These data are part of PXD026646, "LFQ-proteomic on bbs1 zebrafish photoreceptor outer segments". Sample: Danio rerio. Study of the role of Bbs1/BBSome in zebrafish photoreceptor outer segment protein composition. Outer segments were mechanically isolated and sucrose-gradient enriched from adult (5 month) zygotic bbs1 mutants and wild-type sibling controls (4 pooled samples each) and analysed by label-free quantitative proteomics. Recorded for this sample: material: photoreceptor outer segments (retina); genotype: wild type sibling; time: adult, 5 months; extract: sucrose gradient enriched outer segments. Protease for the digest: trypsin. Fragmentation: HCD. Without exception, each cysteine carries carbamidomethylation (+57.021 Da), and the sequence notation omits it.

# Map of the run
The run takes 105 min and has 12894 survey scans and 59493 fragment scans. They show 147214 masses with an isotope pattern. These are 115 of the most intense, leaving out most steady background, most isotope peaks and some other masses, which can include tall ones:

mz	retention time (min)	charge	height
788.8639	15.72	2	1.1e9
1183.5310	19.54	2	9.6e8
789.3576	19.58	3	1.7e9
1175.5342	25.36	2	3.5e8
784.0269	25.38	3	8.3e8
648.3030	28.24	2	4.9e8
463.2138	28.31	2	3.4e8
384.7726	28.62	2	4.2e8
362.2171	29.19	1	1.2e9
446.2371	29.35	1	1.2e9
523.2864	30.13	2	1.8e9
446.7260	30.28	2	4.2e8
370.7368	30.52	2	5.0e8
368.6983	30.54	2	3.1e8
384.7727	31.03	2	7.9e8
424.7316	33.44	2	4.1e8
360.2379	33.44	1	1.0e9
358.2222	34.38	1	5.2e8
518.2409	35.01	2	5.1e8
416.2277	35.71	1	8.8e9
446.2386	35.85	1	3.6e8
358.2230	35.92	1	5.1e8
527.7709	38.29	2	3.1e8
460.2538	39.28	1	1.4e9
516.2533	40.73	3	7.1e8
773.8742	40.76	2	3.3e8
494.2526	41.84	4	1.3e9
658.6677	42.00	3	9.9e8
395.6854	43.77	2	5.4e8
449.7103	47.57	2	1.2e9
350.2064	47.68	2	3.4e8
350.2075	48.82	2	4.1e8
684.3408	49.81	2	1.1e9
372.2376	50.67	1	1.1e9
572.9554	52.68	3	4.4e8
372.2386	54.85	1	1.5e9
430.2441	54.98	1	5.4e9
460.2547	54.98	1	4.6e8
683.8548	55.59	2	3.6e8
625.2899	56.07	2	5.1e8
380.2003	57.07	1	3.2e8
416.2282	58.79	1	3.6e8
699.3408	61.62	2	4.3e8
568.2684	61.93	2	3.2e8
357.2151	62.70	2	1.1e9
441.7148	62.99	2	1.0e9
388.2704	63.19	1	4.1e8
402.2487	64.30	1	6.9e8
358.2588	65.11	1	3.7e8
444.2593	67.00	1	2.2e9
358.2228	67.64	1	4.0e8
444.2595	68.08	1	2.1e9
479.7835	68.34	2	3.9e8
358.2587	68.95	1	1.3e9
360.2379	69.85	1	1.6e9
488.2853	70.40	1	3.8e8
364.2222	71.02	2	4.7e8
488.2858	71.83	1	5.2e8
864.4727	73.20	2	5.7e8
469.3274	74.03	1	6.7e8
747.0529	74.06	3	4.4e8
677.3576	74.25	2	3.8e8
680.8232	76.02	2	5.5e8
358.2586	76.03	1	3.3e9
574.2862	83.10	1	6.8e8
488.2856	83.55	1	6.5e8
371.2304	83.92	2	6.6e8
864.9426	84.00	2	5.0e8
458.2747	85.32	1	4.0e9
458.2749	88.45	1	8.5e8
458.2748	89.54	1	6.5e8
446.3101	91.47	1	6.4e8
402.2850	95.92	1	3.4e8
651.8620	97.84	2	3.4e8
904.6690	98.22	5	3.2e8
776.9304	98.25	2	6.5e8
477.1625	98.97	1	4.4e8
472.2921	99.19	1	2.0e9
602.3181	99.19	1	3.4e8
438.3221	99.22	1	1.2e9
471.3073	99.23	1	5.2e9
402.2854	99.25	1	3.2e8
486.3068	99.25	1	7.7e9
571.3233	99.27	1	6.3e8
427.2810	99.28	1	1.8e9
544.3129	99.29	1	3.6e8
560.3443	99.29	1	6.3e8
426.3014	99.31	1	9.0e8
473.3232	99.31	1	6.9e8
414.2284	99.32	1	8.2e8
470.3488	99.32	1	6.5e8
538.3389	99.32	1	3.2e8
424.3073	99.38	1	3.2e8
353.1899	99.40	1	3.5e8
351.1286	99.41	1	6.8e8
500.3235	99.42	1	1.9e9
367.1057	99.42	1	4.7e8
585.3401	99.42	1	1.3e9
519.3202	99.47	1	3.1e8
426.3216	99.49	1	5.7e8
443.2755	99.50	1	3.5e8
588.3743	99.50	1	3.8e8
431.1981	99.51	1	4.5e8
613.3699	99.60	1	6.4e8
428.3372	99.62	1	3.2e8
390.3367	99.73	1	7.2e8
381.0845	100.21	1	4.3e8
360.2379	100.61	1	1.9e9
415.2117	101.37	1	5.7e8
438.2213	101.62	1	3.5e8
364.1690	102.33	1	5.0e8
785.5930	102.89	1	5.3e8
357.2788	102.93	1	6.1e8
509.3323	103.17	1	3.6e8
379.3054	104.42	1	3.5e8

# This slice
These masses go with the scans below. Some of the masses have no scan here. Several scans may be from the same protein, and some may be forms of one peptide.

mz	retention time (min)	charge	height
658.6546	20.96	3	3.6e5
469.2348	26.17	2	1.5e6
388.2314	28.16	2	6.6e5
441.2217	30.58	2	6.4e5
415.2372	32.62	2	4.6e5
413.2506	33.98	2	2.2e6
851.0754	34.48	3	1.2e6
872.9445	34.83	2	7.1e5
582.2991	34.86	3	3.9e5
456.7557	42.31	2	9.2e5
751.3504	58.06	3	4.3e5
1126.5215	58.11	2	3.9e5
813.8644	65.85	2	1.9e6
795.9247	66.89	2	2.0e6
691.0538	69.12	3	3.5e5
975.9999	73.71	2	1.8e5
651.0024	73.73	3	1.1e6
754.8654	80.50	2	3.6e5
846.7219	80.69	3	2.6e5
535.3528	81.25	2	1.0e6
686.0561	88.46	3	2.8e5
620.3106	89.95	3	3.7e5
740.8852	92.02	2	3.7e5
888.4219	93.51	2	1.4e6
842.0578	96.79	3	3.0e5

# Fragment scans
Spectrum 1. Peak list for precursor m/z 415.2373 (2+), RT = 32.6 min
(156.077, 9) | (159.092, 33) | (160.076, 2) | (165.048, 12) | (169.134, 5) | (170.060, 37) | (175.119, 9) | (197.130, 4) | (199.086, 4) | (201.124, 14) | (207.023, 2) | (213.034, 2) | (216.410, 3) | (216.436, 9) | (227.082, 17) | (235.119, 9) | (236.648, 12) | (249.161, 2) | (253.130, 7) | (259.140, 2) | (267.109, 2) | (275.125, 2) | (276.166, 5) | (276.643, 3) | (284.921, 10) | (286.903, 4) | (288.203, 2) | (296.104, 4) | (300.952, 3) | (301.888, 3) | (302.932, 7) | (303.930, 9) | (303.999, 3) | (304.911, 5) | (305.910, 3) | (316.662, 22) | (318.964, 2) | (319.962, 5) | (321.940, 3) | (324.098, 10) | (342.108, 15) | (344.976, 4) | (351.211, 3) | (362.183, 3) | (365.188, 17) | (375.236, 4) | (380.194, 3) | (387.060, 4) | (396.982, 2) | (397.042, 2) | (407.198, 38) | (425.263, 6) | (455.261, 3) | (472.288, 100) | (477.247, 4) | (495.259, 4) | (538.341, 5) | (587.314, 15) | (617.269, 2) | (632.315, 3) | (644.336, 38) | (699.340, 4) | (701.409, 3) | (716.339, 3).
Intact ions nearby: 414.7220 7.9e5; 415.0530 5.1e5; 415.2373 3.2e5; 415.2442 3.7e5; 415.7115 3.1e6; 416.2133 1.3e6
Ranked matches:
1. GAYIHLR: 0.90
From: Serine/threonine-protein phosphatase (ppp5c, F6NMN3)
Peak labels:
  175.119 y1
  288.203 y2
  351.211 y5^2
  425.263 y3
  538.341 y4
  701.409 y5

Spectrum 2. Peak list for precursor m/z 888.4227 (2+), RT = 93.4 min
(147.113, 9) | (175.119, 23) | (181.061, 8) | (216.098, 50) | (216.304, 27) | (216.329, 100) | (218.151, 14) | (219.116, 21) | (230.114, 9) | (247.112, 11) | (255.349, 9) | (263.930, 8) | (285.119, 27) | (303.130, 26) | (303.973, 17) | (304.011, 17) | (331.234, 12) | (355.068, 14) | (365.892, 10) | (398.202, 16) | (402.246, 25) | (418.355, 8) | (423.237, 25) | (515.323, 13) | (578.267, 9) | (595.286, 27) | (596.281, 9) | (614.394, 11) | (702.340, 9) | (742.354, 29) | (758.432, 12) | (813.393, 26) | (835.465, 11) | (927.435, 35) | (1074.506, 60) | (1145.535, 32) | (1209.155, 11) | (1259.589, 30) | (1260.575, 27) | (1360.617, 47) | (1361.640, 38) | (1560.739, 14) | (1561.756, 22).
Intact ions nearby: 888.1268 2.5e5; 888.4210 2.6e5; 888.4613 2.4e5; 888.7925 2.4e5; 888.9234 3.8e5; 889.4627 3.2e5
Ranked matches:
1. SQSLTNAFNAFGDTFR: 0.99
From: Synapsin-2b isoform X1 (syn2b, A0AC58GR37)
Peak labels:
  175.119 y1
  216.098 b2
  285.119 b3-18
  303.130 b3
  398.202 b4-18
  423.237 y3
  578.267 y5-17
  595.286 y5
  702.340 b7
  742.354 y6
  813.393 y7
  927.435 y8
  1074.506 y9
  1145.535 y10
  1259.589 y11
  1360.617 y12
  1560.739 y14

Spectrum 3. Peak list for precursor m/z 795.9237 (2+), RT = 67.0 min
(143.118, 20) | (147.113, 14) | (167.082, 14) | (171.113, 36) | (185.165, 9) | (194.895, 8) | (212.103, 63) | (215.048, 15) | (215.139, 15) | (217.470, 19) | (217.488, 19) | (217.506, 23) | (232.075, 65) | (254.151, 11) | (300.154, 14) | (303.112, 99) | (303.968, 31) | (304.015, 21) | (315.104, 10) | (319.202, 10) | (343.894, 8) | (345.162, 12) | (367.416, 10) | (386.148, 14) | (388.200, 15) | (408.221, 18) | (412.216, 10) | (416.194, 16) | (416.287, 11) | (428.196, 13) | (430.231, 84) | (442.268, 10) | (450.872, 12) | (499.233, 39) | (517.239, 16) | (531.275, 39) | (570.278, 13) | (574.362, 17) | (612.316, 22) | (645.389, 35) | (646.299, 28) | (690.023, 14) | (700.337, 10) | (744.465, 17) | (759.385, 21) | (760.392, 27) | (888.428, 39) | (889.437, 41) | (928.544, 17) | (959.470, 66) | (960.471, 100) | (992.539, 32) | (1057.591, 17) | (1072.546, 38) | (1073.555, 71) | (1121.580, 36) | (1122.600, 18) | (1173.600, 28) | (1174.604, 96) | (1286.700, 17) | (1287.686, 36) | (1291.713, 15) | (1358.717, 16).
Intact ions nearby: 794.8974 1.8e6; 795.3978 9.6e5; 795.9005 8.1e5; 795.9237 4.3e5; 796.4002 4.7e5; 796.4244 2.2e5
Ranked matches:
1. AVEGLETM(ox)VASAGLVK: 0.99
From: Gamma1b-synuclein (sncga, Q568R9)
Peak labels:
  143.118 a2
  147.113 y1
  171.113 b2
  300.154 b3
  416.287 y4
  574.362 y6
  645.389 y7
  700.337 b7
  744.465 y8
  760.392 y15^2
  928.544 y10-64
  992.539 y10
  1057.591 y11-64
  1121.580 y11
  1291.713 y13

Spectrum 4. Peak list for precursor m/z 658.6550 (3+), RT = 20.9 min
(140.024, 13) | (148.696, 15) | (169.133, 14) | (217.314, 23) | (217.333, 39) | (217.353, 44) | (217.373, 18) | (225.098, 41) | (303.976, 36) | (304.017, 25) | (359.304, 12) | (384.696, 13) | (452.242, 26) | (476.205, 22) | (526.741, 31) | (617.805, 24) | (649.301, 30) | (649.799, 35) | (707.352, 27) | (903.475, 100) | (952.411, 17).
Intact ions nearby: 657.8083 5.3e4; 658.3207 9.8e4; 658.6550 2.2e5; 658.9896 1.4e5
Ranked matches:
1. SHPETTSQTTPVSSSTPTK as its M+1 isotope: 0.60
From: A kinase (PRKA) anchor protein 1b isoform X1 (akap1b, A0AC58HB09), if the peptide is right
Peak labels:
  225.098 b2
  452.242 y9^2
  476.205 b9-18^2
  526.741 b10-18^2
  707.352 y7
  903.475 y9
  952.411 b9-17

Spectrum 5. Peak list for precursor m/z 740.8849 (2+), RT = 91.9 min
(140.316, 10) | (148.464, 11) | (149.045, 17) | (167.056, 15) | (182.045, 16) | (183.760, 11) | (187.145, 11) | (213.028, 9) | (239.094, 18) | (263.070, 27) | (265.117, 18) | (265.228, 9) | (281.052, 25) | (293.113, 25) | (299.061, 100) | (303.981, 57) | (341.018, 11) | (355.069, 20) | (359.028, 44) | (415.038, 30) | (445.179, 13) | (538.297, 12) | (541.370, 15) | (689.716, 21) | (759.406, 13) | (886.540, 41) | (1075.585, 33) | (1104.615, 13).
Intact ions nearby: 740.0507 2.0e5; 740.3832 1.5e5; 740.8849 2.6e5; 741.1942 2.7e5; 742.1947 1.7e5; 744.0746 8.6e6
Ranked matches:
1. DM(ox)ISMPTFPVVVK as its M+1 isotope: 0.90
From: Synapsin-2b isoform X1 (syn2b, A0AC58GR37)
Peak labels:
  263.070 b2
  445.179 b4-18
  541.370 y5
  886.540 y8
  1104.615 y10

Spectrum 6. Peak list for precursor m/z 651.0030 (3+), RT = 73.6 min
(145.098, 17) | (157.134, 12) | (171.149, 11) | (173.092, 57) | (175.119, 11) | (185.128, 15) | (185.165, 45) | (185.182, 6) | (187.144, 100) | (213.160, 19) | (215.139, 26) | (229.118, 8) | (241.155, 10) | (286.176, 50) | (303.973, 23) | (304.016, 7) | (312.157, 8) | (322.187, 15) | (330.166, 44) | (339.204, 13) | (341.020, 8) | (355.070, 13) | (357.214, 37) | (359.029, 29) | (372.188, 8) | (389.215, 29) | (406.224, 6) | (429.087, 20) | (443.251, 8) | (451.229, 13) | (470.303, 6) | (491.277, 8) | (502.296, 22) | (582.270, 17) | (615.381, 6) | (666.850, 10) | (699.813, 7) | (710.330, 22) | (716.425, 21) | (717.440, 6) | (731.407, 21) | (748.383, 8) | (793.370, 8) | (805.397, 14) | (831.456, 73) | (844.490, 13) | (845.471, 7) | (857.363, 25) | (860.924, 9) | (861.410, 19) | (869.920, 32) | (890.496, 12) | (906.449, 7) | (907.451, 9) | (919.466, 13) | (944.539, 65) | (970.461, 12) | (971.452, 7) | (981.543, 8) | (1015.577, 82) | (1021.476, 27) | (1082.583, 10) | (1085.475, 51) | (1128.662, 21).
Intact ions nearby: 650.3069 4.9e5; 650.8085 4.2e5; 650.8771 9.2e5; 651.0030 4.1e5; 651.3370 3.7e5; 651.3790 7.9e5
Ranked matches:
1. IVENYSYTHLSAGDLLR: 0.99
From: UMP-CMP kinase (cmpk, Q7ZWE9)
Peak labels:
  175.119 y1
  185.165 a2
  213.160 b2
  491.277 y9^2
  666.850 y12^2
  731.407 y7
  748.383 y13^2
  805.397 y14^2
  844.490 y8
  860.924 y15-18^2
  861.410 y15-17^2
  869.920 y15^2
  919.466 y16^2
  970.461 b8
  981.543 y9
  1082.583 y10
Probably mixed in: TAIAIDTIINQK [z=2] - b2 173.092, b3 286.176, b4 357.214, y3 389.215, y4 502.296, y5 615.381, y7 831.456, y8 944.539, y9 1015.577, y10 1128.662

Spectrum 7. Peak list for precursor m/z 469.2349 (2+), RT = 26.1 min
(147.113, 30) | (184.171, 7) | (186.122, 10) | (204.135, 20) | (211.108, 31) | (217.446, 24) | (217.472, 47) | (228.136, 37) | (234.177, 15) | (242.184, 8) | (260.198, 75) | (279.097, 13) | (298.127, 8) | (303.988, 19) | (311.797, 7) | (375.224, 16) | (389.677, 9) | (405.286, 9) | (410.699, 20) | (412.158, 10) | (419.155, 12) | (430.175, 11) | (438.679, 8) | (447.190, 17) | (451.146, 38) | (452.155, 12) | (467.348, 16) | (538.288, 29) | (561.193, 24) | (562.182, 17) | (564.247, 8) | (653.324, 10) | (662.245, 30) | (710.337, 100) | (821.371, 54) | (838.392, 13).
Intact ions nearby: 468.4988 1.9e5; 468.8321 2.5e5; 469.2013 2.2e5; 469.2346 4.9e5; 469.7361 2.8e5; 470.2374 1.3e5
Ranked matches:
1. VQGDYDIK: 0.99
From: Synapsin-2b isoform X1 (syn2b, A0AC58GR37)
Peak labels:
  147.113 y1
  211.108 b2-17
  228.136 b2
  260.198 y2
  279.097 int. DY
  375.224 y3
  410.699 y7-18^2
  451.146 int. GDYD
  538.288 y4
  653.324 y5
  710.337 y6
  821.371 y7-17
  838.392 y7

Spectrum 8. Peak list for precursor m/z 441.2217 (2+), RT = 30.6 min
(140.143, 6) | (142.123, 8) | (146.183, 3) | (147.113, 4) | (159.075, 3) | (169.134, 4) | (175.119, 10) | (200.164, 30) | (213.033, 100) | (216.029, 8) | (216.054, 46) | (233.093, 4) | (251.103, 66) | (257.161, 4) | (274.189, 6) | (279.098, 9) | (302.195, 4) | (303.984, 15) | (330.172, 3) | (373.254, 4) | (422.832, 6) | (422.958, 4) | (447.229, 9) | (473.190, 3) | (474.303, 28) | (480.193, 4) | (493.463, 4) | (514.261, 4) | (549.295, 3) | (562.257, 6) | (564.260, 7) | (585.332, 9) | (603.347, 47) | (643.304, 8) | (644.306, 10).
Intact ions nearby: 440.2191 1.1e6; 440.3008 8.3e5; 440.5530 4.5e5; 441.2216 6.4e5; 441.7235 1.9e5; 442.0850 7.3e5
Ranked matches:
1. DYETVVR: 0.90
From: Serine/threonine-protein phosphatase (ppp5c, F6NMN3)
Peak labels:
  175.119 y1
  251.103 a2
  257.161 y2-17
  274.189 y2
  279.098 b2
  373.254 y3
  474.303 y4
  585.332 y5-18
  603.347 y5

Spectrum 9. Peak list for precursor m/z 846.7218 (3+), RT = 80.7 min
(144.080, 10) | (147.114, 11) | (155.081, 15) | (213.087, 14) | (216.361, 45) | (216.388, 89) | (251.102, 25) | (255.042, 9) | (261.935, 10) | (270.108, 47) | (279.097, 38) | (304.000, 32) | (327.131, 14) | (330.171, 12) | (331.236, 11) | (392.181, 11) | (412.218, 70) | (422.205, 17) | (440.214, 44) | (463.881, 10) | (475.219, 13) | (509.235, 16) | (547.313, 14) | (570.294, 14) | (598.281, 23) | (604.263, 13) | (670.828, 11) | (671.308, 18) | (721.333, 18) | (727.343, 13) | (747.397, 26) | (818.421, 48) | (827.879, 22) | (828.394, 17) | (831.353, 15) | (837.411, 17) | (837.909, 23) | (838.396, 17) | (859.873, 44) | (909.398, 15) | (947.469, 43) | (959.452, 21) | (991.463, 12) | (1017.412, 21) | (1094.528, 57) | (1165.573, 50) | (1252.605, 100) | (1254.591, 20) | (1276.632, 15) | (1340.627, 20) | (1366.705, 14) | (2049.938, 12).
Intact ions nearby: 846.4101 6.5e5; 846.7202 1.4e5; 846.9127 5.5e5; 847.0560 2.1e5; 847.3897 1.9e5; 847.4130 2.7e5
Ranked matches:
1. DYITEVVGSSM(ox)PLIGEHQM(ox)EDR: 0.90
From: Synapsin-2b isoform X1 (syn2b, A0AC58GR37)
Peak labels:
  251.102 a2
  279.097 b2
  392.181 b3
  475.219 b4-18
  604.263 b5-18
  670.828 y11^2
  721.333 b6
  827.879 y15-64^2
  831.353 y6
  859.873 y15^2
  909.398 y16^2
  1017.412 y8
  1276.632 y11-64
  1340.627 y11
Probably mixed in: GPDGLSAFEAAESEAIK [z=2] - y1 147.114, b2 155.081, b3 270.108, b4 327.131, y3 331.236, b5 440.214, b7 598.281, y8 818.421, y9 947.469, y11 1165.573, y12 1252.605

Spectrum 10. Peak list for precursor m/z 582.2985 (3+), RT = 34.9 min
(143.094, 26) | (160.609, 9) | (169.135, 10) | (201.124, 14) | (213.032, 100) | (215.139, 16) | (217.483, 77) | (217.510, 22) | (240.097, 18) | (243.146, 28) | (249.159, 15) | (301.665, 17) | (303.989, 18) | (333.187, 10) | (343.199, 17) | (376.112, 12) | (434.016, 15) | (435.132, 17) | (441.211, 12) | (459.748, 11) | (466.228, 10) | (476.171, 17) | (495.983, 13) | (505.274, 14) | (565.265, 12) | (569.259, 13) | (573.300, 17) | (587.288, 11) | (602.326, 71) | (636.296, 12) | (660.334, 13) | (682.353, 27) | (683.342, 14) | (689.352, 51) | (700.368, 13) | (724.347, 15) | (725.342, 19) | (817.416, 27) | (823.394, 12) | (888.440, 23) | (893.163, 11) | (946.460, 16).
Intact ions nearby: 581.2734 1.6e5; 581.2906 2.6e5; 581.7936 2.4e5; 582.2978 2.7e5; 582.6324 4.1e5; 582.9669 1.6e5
Ranked matches:
1. QTAASAGLVEQSPATASR: 0.90
From: Synapsin-2b isoform X1 (syn2b, A0AC58GR37)
Peak labels:
  301.665 y6^2
  333.187 y3
  441.211 b5-18
  505.274 y5
  569.259 b7-18
  587.288 b7
  602.326 y6
  682.353 b8-18
  683.342 b8-17
  689.352 y7
  700.368 b8
  817.416 y8
  946.460 y9

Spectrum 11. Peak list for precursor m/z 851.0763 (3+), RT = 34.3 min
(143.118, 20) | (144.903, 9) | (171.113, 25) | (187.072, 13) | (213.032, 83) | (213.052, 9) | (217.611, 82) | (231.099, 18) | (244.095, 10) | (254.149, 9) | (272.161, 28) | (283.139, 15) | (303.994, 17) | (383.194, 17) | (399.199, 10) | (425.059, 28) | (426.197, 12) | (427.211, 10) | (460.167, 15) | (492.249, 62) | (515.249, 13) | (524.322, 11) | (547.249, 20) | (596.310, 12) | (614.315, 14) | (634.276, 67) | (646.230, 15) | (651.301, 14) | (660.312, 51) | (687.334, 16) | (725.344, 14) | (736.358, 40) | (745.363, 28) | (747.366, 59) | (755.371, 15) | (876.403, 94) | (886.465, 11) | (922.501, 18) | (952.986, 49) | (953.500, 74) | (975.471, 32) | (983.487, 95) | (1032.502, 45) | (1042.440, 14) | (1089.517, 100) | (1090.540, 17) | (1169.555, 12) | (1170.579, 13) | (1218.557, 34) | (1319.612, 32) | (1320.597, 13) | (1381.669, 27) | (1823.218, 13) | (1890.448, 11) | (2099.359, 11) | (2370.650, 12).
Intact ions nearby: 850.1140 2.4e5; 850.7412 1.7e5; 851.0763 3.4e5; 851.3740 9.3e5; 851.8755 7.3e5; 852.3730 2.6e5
Ranked matches:
1. ADTDQDPGQIKPDSVPAQEQSPAR as its M+1 isotope: 0.90
From: Synapsin-2b isoform X1 (syn2b, A0AC58GR37)
Peak labels:
  187.072 b2
  399.199 y7-18^2
  492.249 y9^2
  646.230 b6
  687.334 y6
  755.371 y14^2
  952.986 y18^2
  983.487 y9
  1169.555 b11
  1381.669 y13

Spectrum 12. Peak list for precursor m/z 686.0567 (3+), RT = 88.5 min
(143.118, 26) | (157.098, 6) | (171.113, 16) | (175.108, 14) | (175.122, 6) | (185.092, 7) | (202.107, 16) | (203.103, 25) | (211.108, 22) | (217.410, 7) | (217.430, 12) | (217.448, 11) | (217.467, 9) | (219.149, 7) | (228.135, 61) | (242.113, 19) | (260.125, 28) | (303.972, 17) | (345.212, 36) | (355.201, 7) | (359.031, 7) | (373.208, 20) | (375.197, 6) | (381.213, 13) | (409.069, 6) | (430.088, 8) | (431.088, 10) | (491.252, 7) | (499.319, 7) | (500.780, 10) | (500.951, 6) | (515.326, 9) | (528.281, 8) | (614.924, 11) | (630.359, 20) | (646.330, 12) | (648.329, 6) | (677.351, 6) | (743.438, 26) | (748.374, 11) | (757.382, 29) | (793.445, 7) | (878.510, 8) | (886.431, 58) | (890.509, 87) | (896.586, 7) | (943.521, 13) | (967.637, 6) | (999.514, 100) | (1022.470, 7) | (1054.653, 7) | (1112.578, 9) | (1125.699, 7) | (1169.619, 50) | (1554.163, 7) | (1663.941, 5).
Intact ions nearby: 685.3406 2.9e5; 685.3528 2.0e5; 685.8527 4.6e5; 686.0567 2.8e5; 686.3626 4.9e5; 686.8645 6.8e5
Ranked matches:
1. AVEGLETMVASAGLVKPGVVK as its M+1 isotope: 0.90
From: Gamma1b-synuclein (sncga, Q568R9)
Peak labels:
  143.118 a2
  171.113 b2
  499.319 y5
  793.445 y16^2
  878.510 y18^2
  896.586 y9
  967.637 y10
  1054.653 y11
  1125.699 y12

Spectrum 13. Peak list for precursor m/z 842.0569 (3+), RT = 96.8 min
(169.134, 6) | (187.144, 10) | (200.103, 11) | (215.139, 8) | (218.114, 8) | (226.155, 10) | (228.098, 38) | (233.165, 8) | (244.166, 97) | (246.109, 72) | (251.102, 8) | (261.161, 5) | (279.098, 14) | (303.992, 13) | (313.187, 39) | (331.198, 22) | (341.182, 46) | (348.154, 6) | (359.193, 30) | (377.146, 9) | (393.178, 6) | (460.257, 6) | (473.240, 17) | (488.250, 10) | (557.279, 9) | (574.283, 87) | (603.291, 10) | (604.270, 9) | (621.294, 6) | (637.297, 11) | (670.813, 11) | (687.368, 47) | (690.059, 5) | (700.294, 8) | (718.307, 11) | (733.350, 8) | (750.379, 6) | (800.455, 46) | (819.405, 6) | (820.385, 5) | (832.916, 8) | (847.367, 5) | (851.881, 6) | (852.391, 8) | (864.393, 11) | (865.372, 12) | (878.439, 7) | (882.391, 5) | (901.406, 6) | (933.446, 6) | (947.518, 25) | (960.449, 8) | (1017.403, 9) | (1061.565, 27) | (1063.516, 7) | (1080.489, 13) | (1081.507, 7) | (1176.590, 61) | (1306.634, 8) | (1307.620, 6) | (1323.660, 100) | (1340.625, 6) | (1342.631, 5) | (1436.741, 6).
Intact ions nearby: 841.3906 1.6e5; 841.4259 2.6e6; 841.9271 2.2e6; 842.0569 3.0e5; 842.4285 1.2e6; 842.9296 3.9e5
Ranked matches:
1. DYITEVVGSSMPLIGEHQM(ox)EDR as its M+2 isotope: 0.50
From: Synapsin-2b isoform X1 (syn2b, A0AC58GR37), if the peptide is right
Peak labels:
  251.102 a2
  279.098 b2
  604.270 b5-18
  670.813 y11^2
  851.881 y15^2
  901.406 y16^2
  1017.403 y8
  1340.625 y11

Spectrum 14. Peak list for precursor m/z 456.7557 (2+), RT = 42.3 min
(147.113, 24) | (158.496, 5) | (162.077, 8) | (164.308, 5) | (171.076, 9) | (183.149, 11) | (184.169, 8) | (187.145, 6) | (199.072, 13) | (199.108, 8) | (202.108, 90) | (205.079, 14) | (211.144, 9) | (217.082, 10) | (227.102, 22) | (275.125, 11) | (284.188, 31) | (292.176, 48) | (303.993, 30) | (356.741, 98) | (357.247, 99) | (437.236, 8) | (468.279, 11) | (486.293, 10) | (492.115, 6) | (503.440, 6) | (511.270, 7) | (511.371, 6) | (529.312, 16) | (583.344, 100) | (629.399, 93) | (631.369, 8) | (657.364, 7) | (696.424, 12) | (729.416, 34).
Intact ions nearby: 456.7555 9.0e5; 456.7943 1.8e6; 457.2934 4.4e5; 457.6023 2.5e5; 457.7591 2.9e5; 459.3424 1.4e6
Ranked matches:
1. ESLPEPIK: 0.99
From: a variant or close relative of Synapsin-2b isoform X1 (syn2b, A0AC58GR37)
Peak labels:
  147.113 y1
  199.072 b2-18
  217.082 b2
  292.176 y5^2
  357.247 y3
  437.236 int. LPEP
  468.279 y4-18
  486.293 y4
  583.344 y5
  696.424 y6

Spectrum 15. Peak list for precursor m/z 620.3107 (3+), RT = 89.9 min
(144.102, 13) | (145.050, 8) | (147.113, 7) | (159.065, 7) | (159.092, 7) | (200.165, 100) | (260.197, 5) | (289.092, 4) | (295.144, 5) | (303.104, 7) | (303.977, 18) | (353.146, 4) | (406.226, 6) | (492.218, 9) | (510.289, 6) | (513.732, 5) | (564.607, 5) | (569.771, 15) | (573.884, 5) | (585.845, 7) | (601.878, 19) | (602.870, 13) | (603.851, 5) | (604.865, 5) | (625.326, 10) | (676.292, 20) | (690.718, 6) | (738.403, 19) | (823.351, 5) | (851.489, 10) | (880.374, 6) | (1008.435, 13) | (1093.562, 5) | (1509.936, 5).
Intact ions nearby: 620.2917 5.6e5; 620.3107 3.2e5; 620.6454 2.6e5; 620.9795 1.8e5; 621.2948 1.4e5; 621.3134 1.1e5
Ranked matches:
1. SRTDSEFGQLIDSYIK: 0.99
From: UMP-CMP kinase (cmpk, Q7ZWE9)
Peak labels:
  147.113 y1
  260.197 y2
  406.226 y3-17
  510.289 y4
  625.326 y5
  676.292 b6
  738.403 y6
  823.351 b7
  851.489 y7
  880.374 b8
  1008.435 b9

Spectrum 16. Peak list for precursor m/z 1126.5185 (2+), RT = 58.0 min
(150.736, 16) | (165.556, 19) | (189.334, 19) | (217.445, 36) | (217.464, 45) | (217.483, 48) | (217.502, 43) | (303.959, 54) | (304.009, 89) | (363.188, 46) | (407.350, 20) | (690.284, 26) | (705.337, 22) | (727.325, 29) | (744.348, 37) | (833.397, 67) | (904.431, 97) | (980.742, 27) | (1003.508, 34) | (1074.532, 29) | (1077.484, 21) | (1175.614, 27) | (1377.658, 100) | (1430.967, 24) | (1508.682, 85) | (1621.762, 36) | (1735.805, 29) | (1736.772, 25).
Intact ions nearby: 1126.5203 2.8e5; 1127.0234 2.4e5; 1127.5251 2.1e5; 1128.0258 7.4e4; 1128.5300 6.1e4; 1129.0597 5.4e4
Ranked matches:
1. TTDQANLMSDTAVAGANEVSEK: 0.90
From: Gamma1b-synuclein (sncga, Q568R9)
Peak labels:
  363.188 y3
  705.337 y6
  727.325 b7-17
  744.348 b7
  833.397 y8
  904.431 y9
  1003.508 y10
  1074.532 y11
  1508.682 y15
  1621.762 y16
  1735.805 y17

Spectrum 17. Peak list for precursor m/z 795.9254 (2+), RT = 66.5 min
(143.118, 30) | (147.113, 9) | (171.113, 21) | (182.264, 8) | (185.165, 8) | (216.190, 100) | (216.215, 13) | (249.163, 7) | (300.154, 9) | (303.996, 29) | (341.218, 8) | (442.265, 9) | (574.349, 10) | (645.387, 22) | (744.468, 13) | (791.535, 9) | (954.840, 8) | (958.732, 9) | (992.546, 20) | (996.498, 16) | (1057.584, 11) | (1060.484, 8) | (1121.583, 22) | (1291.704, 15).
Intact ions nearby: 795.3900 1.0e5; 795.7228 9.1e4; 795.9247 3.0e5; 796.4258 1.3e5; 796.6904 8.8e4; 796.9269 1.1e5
The same precursor as scan 3. The peaks in common include scan 3's b3, y1, y6, y7, y8, y10, y11 and y13.
Ranked matches:
1. AVEGLETM(ox)VASAGLVK: 0.99
From: Gamma1b-synuclein (sncga, Q568R9)
Peak labels:
  143.118 a2
  147.113 y1
  171.113 b2
  300.154 b3
  341.218 int. AGLV
  574.349 y6
  645.387 y7
  744.468 y8
  992.546 y10
  1057.584 y11-64
  1121.583 y11
  1291.704 y13

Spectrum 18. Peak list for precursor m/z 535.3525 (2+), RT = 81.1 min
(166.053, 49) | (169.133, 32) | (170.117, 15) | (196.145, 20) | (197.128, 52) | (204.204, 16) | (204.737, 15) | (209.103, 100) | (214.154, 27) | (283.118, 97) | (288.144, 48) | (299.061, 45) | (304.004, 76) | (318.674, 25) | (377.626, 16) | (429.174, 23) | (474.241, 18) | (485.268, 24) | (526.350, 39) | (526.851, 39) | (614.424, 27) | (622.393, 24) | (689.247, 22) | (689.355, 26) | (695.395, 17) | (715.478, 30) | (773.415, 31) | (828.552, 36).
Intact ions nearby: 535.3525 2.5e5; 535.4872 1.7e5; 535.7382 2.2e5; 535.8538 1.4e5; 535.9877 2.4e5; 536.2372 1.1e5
Ranked matches:
1. QLITAIVLAK: 0.90
From: Synapsin-2b isoform X1 (syn2b, A0AC58GR37)
Peak labels:
  214.154 a2
  526.350 precursor-18^2
  526.851 precursor-18^2+i
  614.424 y6
  622.393 b6-18
  715.478 y7
  828.552 y8

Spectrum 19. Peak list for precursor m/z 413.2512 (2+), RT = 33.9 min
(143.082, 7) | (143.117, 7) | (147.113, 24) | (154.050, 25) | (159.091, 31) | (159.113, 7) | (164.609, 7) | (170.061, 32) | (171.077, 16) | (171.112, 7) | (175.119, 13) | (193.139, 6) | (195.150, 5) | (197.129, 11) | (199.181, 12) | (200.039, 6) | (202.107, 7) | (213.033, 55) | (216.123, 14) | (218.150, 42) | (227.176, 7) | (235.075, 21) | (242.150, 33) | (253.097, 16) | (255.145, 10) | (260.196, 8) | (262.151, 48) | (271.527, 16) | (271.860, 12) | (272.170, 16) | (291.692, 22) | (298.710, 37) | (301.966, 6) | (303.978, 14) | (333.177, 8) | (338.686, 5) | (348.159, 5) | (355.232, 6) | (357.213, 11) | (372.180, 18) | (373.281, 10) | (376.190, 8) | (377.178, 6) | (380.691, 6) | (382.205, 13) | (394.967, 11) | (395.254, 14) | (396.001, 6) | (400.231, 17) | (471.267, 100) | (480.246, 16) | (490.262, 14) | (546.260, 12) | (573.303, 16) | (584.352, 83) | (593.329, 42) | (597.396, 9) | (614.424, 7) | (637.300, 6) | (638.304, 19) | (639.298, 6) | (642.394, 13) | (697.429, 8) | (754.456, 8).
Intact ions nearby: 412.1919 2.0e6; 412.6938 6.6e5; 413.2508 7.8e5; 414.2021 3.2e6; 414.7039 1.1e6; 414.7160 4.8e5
Ranked matches:
1. AGLLAQPR: 0.99
From: Mitochondrial import inner membrane translocase subunit (timm9, E7FC78)
Peak labels:
  175.119 y1
  242.150 b3
  255.145 y2-17
  272.170 y2
  355.232 b4
  400.231 y3
  471.267 y4
  584.352 y5
  697.429 y6
  754.456 y7

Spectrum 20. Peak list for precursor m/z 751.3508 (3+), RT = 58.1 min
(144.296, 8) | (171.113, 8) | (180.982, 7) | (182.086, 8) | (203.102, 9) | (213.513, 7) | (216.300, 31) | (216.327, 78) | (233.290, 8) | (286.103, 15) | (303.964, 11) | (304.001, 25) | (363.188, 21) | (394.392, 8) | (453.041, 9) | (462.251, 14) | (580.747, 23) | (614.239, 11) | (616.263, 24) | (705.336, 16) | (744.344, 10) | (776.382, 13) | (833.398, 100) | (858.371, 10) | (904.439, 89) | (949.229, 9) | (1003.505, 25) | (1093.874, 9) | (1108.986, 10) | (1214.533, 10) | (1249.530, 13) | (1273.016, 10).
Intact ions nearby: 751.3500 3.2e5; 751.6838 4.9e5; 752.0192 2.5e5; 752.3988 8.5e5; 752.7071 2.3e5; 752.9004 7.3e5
The same neutral mass as scan 16, at another charge and at about the same time. Shared peaks include that scan's b7, y3, y6, y8, y9 and y10.
Ranked matches:
1. TTDQANLMSDTAVAGANEVSEK: 0.90
From: Gamma1b-synuclein (sncga, Q568R9)
Peak labels:
  171.113 int. AV
  203.102 b2
  363.188 y3
  462.251 y4
  614.239 b6-17
  705.336 y6
  744.344 b7
  776.382 y7
  833.398 y8
  858.371 b8-17
  904.439 y9
  1003.505 y10
  1249.530 b12

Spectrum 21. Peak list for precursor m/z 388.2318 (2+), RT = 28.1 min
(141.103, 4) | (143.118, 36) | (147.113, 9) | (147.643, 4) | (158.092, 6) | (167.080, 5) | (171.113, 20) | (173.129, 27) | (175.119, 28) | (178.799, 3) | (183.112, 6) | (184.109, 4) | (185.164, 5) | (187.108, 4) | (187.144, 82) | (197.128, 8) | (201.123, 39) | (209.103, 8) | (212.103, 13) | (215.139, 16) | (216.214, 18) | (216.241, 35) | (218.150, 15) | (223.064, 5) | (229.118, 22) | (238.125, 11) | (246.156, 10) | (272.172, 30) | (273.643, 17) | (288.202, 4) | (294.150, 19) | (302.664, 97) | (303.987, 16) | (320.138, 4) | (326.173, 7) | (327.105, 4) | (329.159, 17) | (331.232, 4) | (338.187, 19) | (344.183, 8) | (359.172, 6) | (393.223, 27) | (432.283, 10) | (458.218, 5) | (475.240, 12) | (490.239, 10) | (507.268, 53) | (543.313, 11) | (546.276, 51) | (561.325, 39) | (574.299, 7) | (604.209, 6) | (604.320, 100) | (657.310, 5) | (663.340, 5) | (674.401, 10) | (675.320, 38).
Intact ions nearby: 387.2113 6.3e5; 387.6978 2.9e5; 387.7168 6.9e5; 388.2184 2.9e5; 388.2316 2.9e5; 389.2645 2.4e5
Ranked matches:
1. TLETIAK: 0.99
From: Glutathione hydrolase 5 proenzyme (ggt5b, A0AA52K7H2)
Peak labels:
  147.113 y1
  187.144 a2
  197.128 b2-18
  201.123 y2-17
  215.139 b2
  218.150 y2
  326.173 b3-18
  331.232 y3
  344.183 b3
  432.283 y4
  543.313 y5-18
  561.325 y5
  674.401 y6

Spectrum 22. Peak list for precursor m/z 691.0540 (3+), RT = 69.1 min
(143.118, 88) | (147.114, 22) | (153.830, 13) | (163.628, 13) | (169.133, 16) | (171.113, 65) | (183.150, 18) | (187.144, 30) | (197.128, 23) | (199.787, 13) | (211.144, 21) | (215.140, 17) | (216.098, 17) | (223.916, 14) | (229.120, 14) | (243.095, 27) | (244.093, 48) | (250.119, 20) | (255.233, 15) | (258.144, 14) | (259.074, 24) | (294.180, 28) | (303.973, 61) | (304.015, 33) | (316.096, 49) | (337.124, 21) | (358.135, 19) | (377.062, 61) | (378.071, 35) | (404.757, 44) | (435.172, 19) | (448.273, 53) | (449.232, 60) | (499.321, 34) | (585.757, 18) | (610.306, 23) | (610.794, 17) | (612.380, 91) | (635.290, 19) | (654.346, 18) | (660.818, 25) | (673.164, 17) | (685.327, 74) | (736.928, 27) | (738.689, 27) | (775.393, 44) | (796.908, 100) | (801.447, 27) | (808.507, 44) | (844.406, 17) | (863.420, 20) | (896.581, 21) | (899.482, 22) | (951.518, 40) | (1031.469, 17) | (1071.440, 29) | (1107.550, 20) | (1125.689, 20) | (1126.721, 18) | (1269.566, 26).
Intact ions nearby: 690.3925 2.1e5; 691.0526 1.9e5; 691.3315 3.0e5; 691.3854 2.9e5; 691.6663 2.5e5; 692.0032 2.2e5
Against scan 17, this peptide measures about 480.30 Da heavier. The peaks in common include scan 17's b2 and y1. Shifted by that mass: that scan's y7 to 1125.689 (y12 here).
Ranked matches:
1. AVEGLETM(ox)VASAGLVKPGVVK: 0.90
From: Gamma1b-synuclein (sncga, Q568R9)
Peak labels:
  143.118 a2
  147.114 y1
  171.113 b2
  499.321 y5
  736.928 y15^2
  801.447 y16^2
  896.581 y9
  1125.689 y12

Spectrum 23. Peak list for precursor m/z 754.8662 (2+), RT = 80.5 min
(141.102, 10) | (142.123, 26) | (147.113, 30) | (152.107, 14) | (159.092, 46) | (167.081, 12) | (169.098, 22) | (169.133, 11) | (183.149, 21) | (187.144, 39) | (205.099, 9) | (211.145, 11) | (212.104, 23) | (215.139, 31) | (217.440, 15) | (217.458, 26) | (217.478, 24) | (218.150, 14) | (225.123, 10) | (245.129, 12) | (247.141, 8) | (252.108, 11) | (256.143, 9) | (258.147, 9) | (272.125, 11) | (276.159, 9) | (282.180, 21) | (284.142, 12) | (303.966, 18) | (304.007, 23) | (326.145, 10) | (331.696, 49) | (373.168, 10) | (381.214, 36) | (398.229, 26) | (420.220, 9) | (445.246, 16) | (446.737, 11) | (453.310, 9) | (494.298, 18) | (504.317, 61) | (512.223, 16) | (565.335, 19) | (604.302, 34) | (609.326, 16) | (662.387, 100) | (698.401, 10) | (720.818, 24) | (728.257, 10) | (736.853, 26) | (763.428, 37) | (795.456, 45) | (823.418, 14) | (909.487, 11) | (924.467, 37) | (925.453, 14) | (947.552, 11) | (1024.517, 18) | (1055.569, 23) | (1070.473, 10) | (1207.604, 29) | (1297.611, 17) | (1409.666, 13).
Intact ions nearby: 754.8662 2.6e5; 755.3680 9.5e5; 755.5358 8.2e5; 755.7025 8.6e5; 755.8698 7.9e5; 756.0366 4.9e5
Ranked matches:
1. VSDPWTVDLGEYK: 0.98
From: Glutathione hydrolase 5 proenzyme (ggt5b, A0AA52K7H2)
Peak labels:
  147.113 y1
  159.092 immonium W
  169.098 b2-18
  604.302 y10^2
  609.326 y5
  823.418 y7
  924.467 y8
  1207.604 y10
  1409.666 y12

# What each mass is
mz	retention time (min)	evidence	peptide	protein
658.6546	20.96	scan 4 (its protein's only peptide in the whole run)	SHPETTSQTTPVSSSTPTK as its M+1 isotope (uncertain)	akap1b, if the peptide is right (rests on one peptide)
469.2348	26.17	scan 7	VQGDYDIK	syn2b
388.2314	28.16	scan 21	TLETIAK	ggt5b
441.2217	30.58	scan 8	DYETVVR	ppp5c
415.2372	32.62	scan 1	GAYIHLR	ppp5c
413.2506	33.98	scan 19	AGLLAQPR	timm9
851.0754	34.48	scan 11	ADTDQDPGQIKPDSVPAQEQSPAR as its M+1 isotope	syn2b
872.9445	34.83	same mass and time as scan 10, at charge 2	QTAASAGLVEQSPATASR	syn2b
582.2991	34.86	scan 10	QTAASAGLVEQSPATASR	syn2b
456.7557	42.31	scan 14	ESLPEPIK	a variant or close relative of syn2b
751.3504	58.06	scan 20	TTDQANLMSDTAVAGANEVSEK	sncga
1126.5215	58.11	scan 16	TTDQANLMSDTAVAGANEVSEK	sncga
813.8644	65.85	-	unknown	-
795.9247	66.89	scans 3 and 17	AVEGLETM(ox)VASAGLVK	sncga
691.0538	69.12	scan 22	AVEGLETM(ox)VASAGLVKPGVVK	sncga
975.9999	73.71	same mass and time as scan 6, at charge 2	IVENYSYTHLSAGDLLR	cmpk
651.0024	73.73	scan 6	IVENYSYTHLSAGDLLR	cmpk
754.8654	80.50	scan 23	VSDPWTVDLGEYK	ggt5b
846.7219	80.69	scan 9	DYITEVVGSSM(ox)PLIGEHQM(ox)EDR	syn2b
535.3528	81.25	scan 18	QLITAIVLAK	syn2b
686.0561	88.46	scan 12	AVEGLETMVASAGLVKPGVVK as its M+1 isotope	sncga
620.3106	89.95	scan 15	SRTDSEFGQLIDSYIK	cmpk
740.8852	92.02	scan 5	DM(ox)ISMPTFPVVVK as its M+1 isotope	syn2b
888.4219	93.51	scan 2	SQSLTNAFNAFGDTFR	syn2b
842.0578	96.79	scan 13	DYITEVVGSSMPLIGEHQM(ox)EDR as its M+2 isotope (uncertain)	syn2b, if the peptide is right

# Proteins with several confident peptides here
- Scans 1 and 8: 2 peptides of Serine/threonine-protein phosphatase (ppp5c, F6NMN3). These scans cover residues 108-114 and 449-455 of its 489 residues.
- Scans 2, 5, 7, 9, 10, 11, 14 and 18: 8 peptides of Synapsin-2b isoform X1 (syn2b, A0AC58GR37) or of its close relatives. Scan 13 may belong here too.
- Scans 3, 12, 16, 17, 20 and 22: 3 peptides of Gamma1b-synuclein (sncga, Q568R9). These scans cover residues 59-101 of its 111 residues.
- Scans 6 and 15: 2 peptides of UMP-CMP kinase (cmpk, Q7ZWE9). These scans cover residues 23-39 and 43-58 of its 196 residues.
- Scans 21 and 23: 2 peptides of Glutathione hydrolase 5 proenzyme (ggt5b, A0AA52K7H2). These scans cover residues 220-226 and 264-276 of its 553 residues.